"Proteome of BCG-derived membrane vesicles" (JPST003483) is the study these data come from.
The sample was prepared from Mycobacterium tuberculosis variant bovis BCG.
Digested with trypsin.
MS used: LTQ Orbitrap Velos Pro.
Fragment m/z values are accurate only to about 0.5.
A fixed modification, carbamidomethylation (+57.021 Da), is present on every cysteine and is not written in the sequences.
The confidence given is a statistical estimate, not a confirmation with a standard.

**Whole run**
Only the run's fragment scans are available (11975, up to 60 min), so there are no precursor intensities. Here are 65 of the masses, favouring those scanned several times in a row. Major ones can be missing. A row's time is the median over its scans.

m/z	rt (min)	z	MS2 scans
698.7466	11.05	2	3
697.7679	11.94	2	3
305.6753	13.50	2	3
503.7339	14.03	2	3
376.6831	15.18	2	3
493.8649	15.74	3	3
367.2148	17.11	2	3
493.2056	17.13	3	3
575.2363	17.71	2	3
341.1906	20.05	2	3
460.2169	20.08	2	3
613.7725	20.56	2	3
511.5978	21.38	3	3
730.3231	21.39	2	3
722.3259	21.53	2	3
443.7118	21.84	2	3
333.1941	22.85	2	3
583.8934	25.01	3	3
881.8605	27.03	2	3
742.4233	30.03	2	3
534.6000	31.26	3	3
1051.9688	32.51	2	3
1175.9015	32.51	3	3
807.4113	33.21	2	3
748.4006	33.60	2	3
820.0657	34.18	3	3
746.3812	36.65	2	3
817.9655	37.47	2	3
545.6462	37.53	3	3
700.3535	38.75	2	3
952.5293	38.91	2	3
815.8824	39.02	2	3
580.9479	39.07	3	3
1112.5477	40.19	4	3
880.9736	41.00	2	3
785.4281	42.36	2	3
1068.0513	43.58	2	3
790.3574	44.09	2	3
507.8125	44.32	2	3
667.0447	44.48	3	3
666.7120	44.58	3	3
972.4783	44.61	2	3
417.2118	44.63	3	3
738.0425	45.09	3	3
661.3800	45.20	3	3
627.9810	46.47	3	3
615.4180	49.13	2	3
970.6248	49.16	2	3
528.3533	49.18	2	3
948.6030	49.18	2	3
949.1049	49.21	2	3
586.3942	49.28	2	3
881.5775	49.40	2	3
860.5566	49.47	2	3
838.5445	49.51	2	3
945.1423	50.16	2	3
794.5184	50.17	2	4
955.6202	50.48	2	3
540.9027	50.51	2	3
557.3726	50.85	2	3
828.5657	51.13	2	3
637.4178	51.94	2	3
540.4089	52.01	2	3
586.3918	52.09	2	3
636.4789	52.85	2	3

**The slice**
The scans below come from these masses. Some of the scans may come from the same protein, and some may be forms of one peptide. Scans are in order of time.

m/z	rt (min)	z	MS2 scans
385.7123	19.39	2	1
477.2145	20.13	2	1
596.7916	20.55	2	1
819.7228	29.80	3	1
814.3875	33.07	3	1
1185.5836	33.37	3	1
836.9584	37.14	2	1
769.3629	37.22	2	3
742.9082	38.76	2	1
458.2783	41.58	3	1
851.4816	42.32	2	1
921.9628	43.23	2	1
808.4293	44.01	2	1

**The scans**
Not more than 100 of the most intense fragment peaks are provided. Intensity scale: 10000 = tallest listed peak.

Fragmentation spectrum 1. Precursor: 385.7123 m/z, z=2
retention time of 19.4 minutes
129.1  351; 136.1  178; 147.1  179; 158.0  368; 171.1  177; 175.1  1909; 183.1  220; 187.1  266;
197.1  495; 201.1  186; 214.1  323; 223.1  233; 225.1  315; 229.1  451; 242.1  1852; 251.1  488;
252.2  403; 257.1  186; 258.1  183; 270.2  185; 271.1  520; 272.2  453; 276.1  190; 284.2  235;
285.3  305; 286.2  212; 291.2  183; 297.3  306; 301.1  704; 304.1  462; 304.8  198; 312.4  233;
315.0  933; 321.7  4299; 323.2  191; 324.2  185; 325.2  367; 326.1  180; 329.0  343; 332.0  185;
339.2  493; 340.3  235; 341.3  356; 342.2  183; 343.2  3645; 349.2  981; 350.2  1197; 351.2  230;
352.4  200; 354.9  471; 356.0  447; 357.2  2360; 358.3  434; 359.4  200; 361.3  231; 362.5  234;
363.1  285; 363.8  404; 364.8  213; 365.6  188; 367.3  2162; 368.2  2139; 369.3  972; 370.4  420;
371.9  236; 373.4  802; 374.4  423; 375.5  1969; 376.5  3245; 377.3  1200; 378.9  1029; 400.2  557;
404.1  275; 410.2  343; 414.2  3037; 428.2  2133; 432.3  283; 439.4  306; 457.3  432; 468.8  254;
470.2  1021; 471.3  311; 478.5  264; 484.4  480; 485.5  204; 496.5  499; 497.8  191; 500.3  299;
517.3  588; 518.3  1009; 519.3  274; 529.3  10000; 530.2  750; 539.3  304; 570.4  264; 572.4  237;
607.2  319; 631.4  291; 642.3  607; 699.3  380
Shortlist:
  AGIDAPAR 0.99
Protein: Alpha/beta fold hydrolase (DSJ38_11300, A0AB73YB53)
Fragment assignments:
  175.1 y1
  343.2 y3
  414.2 y4
  529.3 y5
  642.3 y6
  321.7 y6^2
  699.3 y7
  350.2 y7^2
  129.1 b2
  242.1 b3
  357.2 b4
  428.2 b5
  158.0 y1-17
  229.1 y2-17
  325.2 y3-18
  339.2 b4-18
  410.2 b5-18
  214.1 a3
  376.5 p-18^2
  358.3 b4 iso1
  530.2 y5 iso1

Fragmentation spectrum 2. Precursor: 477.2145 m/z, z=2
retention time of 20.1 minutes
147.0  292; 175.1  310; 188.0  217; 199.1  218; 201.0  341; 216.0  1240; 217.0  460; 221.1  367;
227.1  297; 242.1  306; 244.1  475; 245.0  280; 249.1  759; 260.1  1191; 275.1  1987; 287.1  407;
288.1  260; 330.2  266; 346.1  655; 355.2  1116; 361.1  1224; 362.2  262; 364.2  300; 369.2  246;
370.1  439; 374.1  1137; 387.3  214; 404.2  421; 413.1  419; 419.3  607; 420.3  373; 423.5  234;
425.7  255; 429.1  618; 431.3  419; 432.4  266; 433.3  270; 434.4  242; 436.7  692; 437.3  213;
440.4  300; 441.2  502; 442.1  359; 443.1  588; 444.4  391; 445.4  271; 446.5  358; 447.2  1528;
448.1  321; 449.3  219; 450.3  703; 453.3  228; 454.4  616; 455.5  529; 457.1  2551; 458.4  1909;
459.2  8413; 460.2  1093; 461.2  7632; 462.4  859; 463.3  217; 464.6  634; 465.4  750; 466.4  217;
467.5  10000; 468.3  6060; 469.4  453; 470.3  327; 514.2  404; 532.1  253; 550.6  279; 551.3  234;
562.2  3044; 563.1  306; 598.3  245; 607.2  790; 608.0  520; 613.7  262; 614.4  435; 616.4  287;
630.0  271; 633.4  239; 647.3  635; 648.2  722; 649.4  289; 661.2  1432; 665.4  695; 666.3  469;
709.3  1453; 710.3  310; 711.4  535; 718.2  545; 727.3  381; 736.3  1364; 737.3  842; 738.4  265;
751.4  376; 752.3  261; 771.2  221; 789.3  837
Shortlist:
  EDFTGEGAK 0.99
Protein: Putative acyl-[acyl-carrier-protein] desaturase DesA1 (desA1, P9WNZ7)
Fragment assignments:
  147.0 y1
  275.1 y3
  404.2 y4
  461.2 y5
  562.2 y6
  709.3 y7
  355.2 y7^2
  736.3 b7
  227.1 b2-18
  374.1 b3-18
  532.1 b5-18
  661.2 b6-18
  718.2 b7-18
  789.3 b8-18
  462.4 y5 iso1
  563.1 y6 iso1
  710.3 y7 iso1
  737.3 b7 iso1

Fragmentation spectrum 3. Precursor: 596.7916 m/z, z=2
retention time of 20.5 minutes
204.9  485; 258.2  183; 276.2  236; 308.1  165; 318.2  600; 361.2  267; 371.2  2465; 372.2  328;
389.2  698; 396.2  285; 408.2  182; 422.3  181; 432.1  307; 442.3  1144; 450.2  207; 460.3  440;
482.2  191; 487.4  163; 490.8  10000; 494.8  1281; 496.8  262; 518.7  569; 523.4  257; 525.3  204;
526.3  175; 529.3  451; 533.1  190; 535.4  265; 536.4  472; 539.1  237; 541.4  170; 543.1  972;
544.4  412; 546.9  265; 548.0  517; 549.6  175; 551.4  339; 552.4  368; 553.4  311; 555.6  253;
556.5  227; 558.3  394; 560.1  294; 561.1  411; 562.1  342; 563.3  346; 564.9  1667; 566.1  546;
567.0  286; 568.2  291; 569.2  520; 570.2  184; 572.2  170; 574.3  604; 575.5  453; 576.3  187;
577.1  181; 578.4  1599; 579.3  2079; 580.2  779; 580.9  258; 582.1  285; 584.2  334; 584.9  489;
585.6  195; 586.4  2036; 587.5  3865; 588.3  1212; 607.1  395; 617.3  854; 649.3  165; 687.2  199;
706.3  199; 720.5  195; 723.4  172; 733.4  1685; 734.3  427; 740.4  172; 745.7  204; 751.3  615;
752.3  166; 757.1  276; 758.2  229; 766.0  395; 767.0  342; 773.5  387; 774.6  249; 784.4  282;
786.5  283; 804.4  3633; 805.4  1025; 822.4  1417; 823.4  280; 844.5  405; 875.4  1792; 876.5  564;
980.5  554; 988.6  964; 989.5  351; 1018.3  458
Shortlist:
  GM[+15.9949]LAAM[+15.9949]GSAPVR 0.99
Protein: Alpha/beta fold hydrolase (DSJ38_11300, A0AB73YB53)
Fragment assignments:
  442.3 y4
  529.3 y5
  586.4 y6
  733.4 y7
  804.4 y8
  875.4 y9
  988.6 y10
  494.8 y10^2
  318.2 b3
  389.2 b4
  460.3 b5
  751.3 b8
  822.4 b9
  786.5 y8-18
  361.2 a4
  579.3 a6
  371.2 y3 or b4-18
  587.5 p-18^2
  734.3 y7 iso1
  752.3 b8 iso1
  805.4 y8 iso1
  823.4 b9 iso1
  876.5 y9 iso1
  989.5 y10 iso1

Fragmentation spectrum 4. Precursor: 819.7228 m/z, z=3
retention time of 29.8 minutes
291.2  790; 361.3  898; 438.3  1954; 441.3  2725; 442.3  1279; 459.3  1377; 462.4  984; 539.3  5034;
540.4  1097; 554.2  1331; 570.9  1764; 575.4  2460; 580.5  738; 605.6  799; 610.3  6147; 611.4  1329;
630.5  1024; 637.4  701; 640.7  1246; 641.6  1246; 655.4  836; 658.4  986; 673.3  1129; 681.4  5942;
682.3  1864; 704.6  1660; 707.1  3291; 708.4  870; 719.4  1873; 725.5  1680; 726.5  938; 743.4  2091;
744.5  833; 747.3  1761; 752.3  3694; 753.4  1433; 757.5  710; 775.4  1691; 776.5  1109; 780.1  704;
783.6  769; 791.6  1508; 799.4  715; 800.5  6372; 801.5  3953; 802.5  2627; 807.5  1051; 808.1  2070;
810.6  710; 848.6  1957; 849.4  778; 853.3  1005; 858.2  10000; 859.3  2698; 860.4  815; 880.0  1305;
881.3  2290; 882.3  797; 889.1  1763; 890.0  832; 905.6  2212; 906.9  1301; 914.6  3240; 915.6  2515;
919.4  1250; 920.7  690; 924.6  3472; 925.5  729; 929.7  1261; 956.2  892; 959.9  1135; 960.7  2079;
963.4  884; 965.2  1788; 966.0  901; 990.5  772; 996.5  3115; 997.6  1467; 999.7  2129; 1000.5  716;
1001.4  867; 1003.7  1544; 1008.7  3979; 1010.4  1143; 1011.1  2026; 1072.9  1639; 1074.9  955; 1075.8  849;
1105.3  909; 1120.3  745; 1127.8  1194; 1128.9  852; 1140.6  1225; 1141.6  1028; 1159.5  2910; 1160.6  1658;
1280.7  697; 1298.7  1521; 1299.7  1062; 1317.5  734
Shortlist:
  TVLQSTLDPNASAYDEAAATM[+15.9949]SGK 0.99
Protein: Acetyl-CoA carboxylase (DKC2_1038, A0AAQ2U2D8)
Fragment assignments:
  291.2 y3
  438.3 y4
  539.3 y5
  610.3 y6
  681.4 y7
  752.3 y8
  881.3 y9
  996.5 y10
  1159.5 y11
  580.5 y11^2
  1317.5 y13
  800.5 y16^2
  914.6 y18^2
  965.2 y19^2
  1008.7 y20^2
  1072.9 y21^2
  630.5 b6
  743.4 b7
  1140.6 b11
  1298.7 b13
  853.3 b16^2
  889.1 b17^2
  924.6 b18^2
  1010.4 b20^2
  1127.8 b22^2
  725.5 b7-18
  605.6 b12-18^2
  1280.7 b13-18
  780.1 b15-18^2
  858.2 y17^2 or b8
  540.4 y5 iso1
  611.4 y6 iso1
  682.3 y7 iso1
  726.5 b7-18 iso1
  744.5 b7 iso1
  753.4 y8 iso1
  882.3 y9 iso1
  997.6 y10 iso1
  1141.6 b11 iso1
  1160.6 y11 iso1
  1299.7 b13 iso1

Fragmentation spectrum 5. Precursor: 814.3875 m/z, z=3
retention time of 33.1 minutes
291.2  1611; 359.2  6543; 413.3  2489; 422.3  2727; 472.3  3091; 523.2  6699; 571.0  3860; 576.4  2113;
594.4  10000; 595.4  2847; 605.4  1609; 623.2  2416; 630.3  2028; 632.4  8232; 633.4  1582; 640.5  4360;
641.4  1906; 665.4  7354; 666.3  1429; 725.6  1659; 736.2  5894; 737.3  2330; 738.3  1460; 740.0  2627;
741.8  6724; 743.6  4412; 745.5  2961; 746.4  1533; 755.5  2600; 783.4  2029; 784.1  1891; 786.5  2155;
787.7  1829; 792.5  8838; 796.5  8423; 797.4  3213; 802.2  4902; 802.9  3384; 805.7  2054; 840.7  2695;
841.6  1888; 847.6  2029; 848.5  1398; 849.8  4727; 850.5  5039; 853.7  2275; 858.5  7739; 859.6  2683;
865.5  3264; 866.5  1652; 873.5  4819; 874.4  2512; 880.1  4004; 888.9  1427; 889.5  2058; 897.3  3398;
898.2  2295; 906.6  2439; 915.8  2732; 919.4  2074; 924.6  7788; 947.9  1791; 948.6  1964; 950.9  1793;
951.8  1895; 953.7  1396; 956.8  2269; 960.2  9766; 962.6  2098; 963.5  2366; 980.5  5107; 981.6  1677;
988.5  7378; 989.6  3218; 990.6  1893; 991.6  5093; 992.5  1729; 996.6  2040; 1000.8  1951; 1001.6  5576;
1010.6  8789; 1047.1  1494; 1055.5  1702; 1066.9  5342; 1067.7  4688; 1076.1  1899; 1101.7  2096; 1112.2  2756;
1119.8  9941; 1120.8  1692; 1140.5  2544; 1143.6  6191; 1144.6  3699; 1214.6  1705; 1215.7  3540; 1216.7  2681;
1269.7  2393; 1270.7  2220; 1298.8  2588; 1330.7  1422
Compared with scan 4, the neutral mass is about 16.01 Da lighter. The peaks in common include scan 4's b6, b11, b13, b16^2, b17^2, b18^2, b20^2 and y3. Moved by the same mass, divided by the ion's charge: that scan's b22^2 to 1119.8, y4 to 422.3, y5 to 523.2, y6 to 594.4, y7 to 665.4.
Shortlist:
  TVLQSTLDPNASAYDEAAATMSGK 0.99
Protein: Acetyl-CoA carboxylase (DKC2_1038, A0AAQ2U2D8)
Fragment assignments:
  291.2 y3
  422.3 y4
  523.2 y5
  594.4 y6
  665.4 y7
  865.5 y9
  980.5 y10
  1143.6 y11
  1214.6 y12
  792.5 y16^2
  849.8 y17^2
  906.6 y18^2
  630.3 b6
  858.5 b8
  1140.5 b11
  1298.8 b13
  853.7 b16^2
  888.9 b17^2
  924.6 b18^2
  960.2 b19^2
  1010.6 b20^2
  1076.1 b21^2
  1119.8 b22^2
  605.4 b12-18^2
  880.1 b17-18^2
  1001.6 b20-18^2
  595.4 y6 iso1
  666.3 y7 iso1
  859.6 b8 iso1
  866.5 y9 iso1
  981.6 y10 iso1
  1144.6 y11 iso1

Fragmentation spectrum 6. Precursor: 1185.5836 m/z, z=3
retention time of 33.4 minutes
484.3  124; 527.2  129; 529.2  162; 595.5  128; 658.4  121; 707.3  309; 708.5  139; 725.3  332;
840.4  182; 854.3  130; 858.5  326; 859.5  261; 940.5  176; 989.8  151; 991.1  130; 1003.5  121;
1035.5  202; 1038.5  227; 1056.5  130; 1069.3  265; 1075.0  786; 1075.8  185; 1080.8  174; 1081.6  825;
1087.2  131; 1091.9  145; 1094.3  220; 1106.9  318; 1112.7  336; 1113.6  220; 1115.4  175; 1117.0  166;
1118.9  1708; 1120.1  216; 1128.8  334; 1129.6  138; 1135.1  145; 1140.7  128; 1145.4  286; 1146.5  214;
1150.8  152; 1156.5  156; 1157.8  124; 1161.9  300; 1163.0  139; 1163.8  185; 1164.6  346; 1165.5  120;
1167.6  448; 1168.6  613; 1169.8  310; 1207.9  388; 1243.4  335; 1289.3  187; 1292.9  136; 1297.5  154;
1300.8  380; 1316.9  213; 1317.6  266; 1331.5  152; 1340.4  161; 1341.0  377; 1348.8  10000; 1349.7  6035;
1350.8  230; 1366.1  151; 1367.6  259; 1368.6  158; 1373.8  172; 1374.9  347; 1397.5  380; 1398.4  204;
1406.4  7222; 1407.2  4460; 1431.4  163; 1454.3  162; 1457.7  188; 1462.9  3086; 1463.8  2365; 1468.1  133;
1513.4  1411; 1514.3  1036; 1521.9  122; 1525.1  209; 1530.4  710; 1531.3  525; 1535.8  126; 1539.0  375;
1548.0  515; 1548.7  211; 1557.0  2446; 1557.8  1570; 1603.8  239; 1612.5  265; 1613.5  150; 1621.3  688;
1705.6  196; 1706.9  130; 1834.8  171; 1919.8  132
Relative to scan 4, this peptide measures about 1097.58 Da heavier. Moved by the same mass, divided by the ion's charge: that scan's y16^2 to 1348.8 (y26^2 here), y18^2 to 1462.9 (y28^2 here), y20^2 to 1557.0 (y30^2 here), y21^2 to 1621.3 (y31^2 here).
Shortlist:
  TVLQSTLDPNASAYDEAAATM[+15.9949]SGKLDEIN[+0.9840]AELAK 0.75
  TVLQSTLDPNASAYDEAAATM[+15.9949]SGKLDEINAELAK with an M+1 precursor 0.10
  anything else 0.15
Protein: Acetyl-CoA carboxylase (DKC2_1038, A0AAQ2U2D8)
Fragment assignments under the best match:
  1164.6 y22^2
  1243.4 y24^2
  1300.8 y25^2
  1348.8 y26^2
  1406.4 y27^2
  1462.9 y28^2
  1557.0 y30^2
  1621.3 y31^2
  1081.6 y31^3
  858.5 b8
  725.3 b7-18
  1075.0 b21-18^2
  1603.8 b31-18^2
  1118.9 y32^3 or b22-18^2

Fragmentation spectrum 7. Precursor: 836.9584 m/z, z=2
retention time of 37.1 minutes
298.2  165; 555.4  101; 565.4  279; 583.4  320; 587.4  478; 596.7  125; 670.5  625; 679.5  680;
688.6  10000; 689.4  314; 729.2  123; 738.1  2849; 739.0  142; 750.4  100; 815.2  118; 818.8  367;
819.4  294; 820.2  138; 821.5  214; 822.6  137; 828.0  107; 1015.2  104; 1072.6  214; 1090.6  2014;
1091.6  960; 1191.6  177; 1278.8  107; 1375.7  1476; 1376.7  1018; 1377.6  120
Shortlist:
  VVVPSTPGDAYWLLR 0.99
Protein: 3-methyl-2-oxobutanoate dehydrogenase subunit beta (bkdB, P9WIS1)
Fragment assignments:
  587.4 y4
  750.4 y5
  821.5 y6
  1090.6 y9
  1375.7 y12
  688.6 y12^2
  738.1 y13^2
  298.2 b3
  583.4 b6
  1072.6 y9-18
  679.5 y12-18^2
  565.4 b6-18
  822.6 y6 iso1
  1091.6 y9 iso1
  1376.7 y12 iso1

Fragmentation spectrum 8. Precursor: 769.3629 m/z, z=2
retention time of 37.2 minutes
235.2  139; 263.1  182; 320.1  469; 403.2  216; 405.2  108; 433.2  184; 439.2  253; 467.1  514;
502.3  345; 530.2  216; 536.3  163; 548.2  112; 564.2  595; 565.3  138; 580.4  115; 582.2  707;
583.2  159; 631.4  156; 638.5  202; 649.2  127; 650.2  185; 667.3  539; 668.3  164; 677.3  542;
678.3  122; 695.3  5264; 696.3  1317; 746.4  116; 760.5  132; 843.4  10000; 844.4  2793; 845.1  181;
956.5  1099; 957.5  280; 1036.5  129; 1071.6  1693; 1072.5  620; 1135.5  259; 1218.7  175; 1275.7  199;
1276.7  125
Shortlist: unassigned

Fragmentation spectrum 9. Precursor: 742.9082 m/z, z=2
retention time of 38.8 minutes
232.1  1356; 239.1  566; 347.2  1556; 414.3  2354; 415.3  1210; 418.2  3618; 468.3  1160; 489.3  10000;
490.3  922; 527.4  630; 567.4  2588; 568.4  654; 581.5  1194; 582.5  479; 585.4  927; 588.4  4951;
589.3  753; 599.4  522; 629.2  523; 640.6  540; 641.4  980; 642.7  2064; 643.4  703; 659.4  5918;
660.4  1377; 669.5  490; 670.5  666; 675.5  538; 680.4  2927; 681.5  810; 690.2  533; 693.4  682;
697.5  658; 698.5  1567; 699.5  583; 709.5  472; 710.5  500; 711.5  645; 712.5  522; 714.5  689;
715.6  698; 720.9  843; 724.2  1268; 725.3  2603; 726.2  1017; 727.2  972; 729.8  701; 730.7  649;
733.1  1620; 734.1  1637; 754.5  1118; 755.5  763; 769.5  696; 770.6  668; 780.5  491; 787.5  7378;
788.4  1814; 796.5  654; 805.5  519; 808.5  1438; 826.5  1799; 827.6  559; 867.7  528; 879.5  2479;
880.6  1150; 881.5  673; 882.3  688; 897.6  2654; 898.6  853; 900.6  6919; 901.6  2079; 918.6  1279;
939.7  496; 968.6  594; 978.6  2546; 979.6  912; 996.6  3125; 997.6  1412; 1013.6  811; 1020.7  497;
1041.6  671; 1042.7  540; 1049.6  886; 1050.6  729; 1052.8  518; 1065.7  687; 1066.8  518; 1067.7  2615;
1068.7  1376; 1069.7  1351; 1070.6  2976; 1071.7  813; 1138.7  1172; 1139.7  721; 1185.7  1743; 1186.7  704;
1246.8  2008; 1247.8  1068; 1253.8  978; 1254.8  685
Shortlist:
  VTVDGLLQAVAADGR 0.99
Protein: DNA polymerase I (polA, P9WNU5)
Fragment assignments:
  232.1 y2
  347.2 y3
  418.2 y4
  489.3 y5
  588.4 y6
  659.4 y7
  787.5 y8
  900.6 y9
  1013.6 y10
  1070.6 y11
  1185.7 y12
  693.4 y14^2
  585.4 b6
  698.5 b7
  826.5 b8
  897.6 b9
  996.6 b10
  1067.7 b11
  1138.7 b12
  1253.8 b13
  641.4 y7-18
  769.5 y8-18
  567.4 b6-18
  680.4 b7-18
  808.5 b8-18
  879.5 b9-18
  978.6 b10-18
  1049.6 b11-18
  670.5 a7
  968.6 a10
  734.1 p-18^2
  490.3 y5 iso1
  568.4 b6-18 iso1
  589.3 y6 iso1
  660.4 y7 iso1
  681.5 b7-18 iso1
  699.5 b7 iso1
  788.4 y8 iso1
  827.6 b8 iso1
  880.6 b9-18 iso1
  898.6 b9 iso1
  901.6 y9 iso1
  997.6 b10 iso1
  1068.7 b11 iso1
  1071.7 y11 iso1
  1139.7 b12 iso1
  1186.7 y12 iso1
  1254.8 b13 iso1

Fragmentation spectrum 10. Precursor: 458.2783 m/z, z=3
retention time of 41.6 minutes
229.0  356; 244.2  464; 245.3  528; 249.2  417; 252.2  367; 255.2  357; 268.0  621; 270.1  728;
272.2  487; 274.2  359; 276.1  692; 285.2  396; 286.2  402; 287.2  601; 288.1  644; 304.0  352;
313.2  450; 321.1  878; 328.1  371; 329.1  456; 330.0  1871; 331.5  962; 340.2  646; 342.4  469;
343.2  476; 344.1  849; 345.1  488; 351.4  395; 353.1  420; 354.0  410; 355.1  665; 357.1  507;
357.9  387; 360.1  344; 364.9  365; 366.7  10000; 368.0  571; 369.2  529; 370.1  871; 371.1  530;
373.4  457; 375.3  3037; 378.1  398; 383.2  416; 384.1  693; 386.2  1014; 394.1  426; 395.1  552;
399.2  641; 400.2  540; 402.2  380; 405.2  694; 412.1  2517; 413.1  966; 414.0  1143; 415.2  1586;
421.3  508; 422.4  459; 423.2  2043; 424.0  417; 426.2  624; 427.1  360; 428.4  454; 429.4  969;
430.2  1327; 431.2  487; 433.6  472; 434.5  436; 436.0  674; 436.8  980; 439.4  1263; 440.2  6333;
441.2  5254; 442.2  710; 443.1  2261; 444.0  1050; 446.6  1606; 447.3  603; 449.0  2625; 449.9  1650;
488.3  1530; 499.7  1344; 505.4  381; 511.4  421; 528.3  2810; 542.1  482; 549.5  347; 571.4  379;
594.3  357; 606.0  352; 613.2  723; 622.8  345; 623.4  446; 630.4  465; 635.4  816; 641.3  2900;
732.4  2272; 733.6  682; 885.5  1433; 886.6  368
Shortlist:
  ISDVLLPFLVTR 0.99
Protein: Pup--protein ligase (pafA, P9WNU7)
Fragment assignments:
  276.1 y2
  375.3 y3
  488.3 y4
  635.4 y5
  732.4 y6
  366.7 y6^2
  423.2 y7^2
  415.2 b4
  528.3 b5
  641.3 b6
  321.1 b6^2
  885.5 b8
  499.7 b9^2
  288.1 a3
  733.6 y6 iso1
  886.6 b8 iso1

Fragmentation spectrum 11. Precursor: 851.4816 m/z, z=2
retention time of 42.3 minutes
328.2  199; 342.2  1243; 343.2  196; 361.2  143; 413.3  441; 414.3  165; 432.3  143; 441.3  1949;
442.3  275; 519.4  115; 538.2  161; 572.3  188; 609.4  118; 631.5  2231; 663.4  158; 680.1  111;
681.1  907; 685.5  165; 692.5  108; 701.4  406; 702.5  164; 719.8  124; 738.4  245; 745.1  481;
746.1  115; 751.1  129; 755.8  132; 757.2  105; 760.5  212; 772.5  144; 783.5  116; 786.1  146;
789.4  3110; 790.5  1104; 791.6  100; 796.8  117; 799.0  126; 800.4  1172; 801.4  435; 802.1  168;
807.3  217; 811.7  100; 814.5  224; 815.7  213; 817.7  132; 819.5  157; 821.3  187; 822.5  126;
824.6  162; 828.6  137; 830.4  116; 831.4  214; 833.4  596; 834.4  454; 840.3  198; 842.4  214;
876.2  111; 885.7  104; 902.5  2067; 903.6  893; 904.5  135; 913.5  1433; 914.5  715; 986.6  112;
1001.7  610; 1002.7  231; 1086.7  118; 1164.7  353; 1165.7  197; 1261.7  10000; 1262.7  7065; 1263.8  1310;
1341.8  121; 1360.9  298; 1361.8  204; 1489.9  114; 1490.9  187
Shortlist:
  VIEVPYVLPFLAEGR 0.99
Protein: Cytochrome D ubiquinol oxidase subunit I (cydA, A0A654ZUJ6)
Fragment assignments:
  789.4 y7
  902.5 y8
  1001.7 y9
  1164.7 y10
  1261.7 y11
  631.5 y11^2
  1360.9 y12
  681.1 y12^2
  342.2 b3
  441.3 b4
  701.4 b6
  800.4 b7
  913.5 b8
  413.3 a4
  842.4 p-18^2
  442.3 b4 iso1
  702.5 b6 iso1
  790.5 y7 iso1
  801.4 b7 iso1
  903.6 y8 iso1
  914.5 b8 iso1
  1002.7 y9 iso1
  1165.7 y10 iso1
  1262.7 y11 iso1
  1361.8 y12 iso1

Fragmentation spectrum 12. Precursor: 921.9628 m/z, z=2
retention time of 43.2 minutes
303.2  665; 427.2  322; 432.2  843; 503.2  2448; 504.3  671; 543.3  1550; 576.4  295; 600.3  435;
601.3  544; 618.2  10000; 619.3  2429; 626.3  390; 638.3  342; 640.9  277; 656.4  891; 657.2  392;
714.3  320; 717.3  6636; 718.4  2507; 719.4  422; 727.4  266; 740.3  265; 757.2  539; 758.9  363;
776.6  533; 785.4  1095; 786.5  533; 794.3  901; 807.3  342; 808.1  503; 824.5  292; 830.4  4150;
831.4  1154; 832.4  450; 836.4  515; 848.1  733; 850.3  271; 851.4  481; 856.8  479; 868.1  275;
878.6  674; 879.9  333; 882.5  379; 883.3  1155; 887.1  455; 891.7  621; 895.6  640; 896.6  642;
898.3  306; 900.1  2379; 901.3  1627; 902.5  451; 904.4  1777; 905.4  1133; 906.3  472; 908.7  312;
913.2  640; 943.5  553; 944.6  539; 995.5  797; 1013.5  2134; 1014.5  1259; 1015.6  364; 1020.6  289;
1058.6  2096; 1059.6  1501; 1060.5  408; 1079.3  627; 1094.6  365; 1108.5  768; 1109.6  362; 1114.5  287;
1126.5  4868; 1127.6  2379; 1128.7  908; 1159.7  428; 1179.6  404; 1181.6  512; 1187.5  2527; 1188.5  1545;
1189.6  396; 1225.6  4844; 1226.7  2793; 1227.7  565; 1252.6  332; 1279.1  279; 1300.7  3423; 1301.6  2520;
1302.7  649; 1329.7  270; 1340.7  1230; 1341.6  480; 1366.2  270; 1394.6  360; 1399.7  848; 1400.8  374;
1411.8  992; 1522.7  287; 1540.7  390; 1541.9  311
Shortlist:
  AGEWVLEDLLVDAEQR 0.99
Protein: Pup--protein ligase (pafA, P9WNU7)
Fragment assignments:
  303.2 y2
  432.2 y3
  503.2 y4
  618.2 y5
  717.3 y6
  830.4 y7
  943.5 y8
  1058.6 y9
  1187.5 y10
  1300.7 y11
  1399.7 y12
  543.3 b5
  656.4 b6
  785.4 b7
  1013.5 b9
  1126.5 b10
  1225.6 b11
  1340.7 b12
  1411.8 b13
  1540.7 b14
  601.3 y5-17
  638.3 b6-18
  995.5 b9-18
  1108.5 b10-18
  1522.7 b14-18
  504.3 y4 iso1
  619.3 y5 iso1
  657.2 b6 iso1
  718.4 y6 iso1
  786.5 b7 iso1
  831.4 y7 iso1
  1014.5 b9 iso1
  1059.6 y9 iso1
  1109.6 b10-18 iso1
  1127.6 b10 iso1
  1188.5 y10 iso1
  1226.7 b11 iso1
  1301.6 y11 iso1
  1341.6 b12 iso1
  1400.8 y12 iso1

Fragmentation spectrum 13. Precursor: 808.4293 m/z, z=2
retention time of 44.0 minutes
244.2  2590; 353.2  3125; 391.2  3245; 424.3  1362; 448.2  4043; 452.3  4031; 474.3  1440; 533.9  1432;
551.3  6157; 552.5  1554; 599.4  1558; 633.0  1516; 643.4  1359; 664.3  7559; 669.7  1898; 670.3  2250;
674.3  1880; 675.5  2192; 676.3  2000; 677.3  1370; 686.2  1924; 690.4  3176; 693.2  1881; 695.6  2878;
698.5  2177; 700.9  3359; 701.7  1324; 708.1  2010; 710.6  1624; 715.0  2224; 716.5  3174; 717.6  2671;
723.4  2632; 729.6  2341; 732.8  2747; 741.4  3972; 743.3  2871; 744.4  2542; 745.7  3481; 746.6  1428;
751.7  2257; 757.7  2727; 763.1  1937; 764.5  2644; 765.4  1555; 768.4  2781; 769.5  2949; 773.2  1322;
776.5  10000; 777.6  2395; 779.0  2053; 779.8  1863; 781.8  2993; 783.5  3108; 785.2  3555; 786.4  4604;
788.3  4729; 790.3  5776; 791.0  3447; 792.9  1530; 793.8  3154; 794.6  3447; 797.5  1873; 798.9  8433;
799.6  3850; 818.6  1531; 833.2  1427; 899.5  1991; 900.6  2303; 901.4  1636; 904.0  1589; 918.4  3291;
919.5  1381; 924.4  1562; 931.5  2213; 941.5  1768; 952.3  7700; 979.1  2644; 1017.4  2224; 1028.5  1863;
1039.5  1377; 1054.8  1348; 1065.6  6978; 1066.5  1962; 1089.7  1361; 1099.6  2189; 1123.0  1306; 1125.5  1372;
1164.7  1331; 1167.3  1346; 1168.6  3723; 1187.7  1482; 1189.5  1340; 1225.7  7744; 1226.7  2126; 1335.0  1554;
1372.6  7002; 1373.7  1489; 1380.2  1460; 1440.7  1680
Shortlist:
  [-17.0265]-QLQVVLFDELGM[+15.9949]PK 0.98
Protein: DNA polymerase I (polA, P9WNU5)
Fragment assignments:
  244.2 y2
  391.2 y3
  448.2 y4
  690.4 y6
  952.3 y8
  1065.6 y9
  1164.7 y10
  353.2 b3
  452.3 b4
  551.3 b5
  664.3 b6
  1168.6 b10
  1225.7 b11
  1372.6 b12
  424.3 a4
  799.6 p-18^2
  1066.5 y9 iso1
  1226.7 b11 iso1
  1373.7 b12 iso1

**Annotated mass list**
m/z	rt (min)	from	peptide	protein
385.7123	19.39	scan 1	AGIDAPAR	Alpha/beta fold hydrolase (A0AB73YB53)
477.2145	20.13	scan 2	EDFTGEGAK	desA1
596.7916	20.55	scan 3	GM[+15.9949]LAAM[+15.9949]GSAPVR	Alpha/beta fold hydrolase (A0AB73YB53)
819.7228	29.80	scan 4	TVLQSTLDPNASAYDEAAATM[+15.9949]SGK	Acetyl-CoA carboxylase (A0AAQ2U2D8)
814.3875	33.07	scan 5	TVLQSTLDPNASAYDEAAATMSGK	Acetyl-CoA carboxylase (A0AAQ2U2D8)
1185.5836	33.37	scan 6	TVLQSTLDPNASAYDEAAATM[+15.9949]SGKLDEIN[+0.9840]AELAK (modification uncertain)	Acetyl-CoA carboxylase (A0AAQ2U2D8)
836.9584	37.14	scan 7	VVVPSTPGDAYWLLR	bkdB
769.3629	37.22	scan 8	not assigned	-
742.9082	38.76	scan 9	VTVDGLLQAVAADGR	polA
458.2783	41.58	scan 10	ISDVLLPFLVTR	pafA
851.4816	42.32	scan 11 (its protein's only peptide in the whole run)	VIEVPYVLPFLAEGR	cydA (rests on one peptide)
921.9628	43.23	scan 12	AGEWVLEDLLVDAEQR	pafA
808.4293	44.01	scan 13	[-17.0265]-QLQVVLFDELGM[+15.9949]PK	polA

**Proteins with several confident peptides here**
- Scans 1 and 3: 2 peptides of Alpha/beta fold hydrolase (DSJ38_11300, A0AB73YB53). These scans cover residues 152-163 and 196-203 of its 292 residues.
- Scans 4, 5 and 6: 2 peptides of Acetyl-CoA carboxylase (DKC2_1038, A0AAQ2U2D8). These scans cover residues 2-35 of its 531 residues.
- Scans 9 and 13: 2 peptides of DNA polymerase I (polA, P9WNU5). These scans cover residues 560-573 and 614-628 of its 904 residues.
- Scans 10 and 12: 2 peptides of Pup--protein ligase (pafA, P9WNU7). These scans cover residues 81-96 and 137-148 of its 452 residues.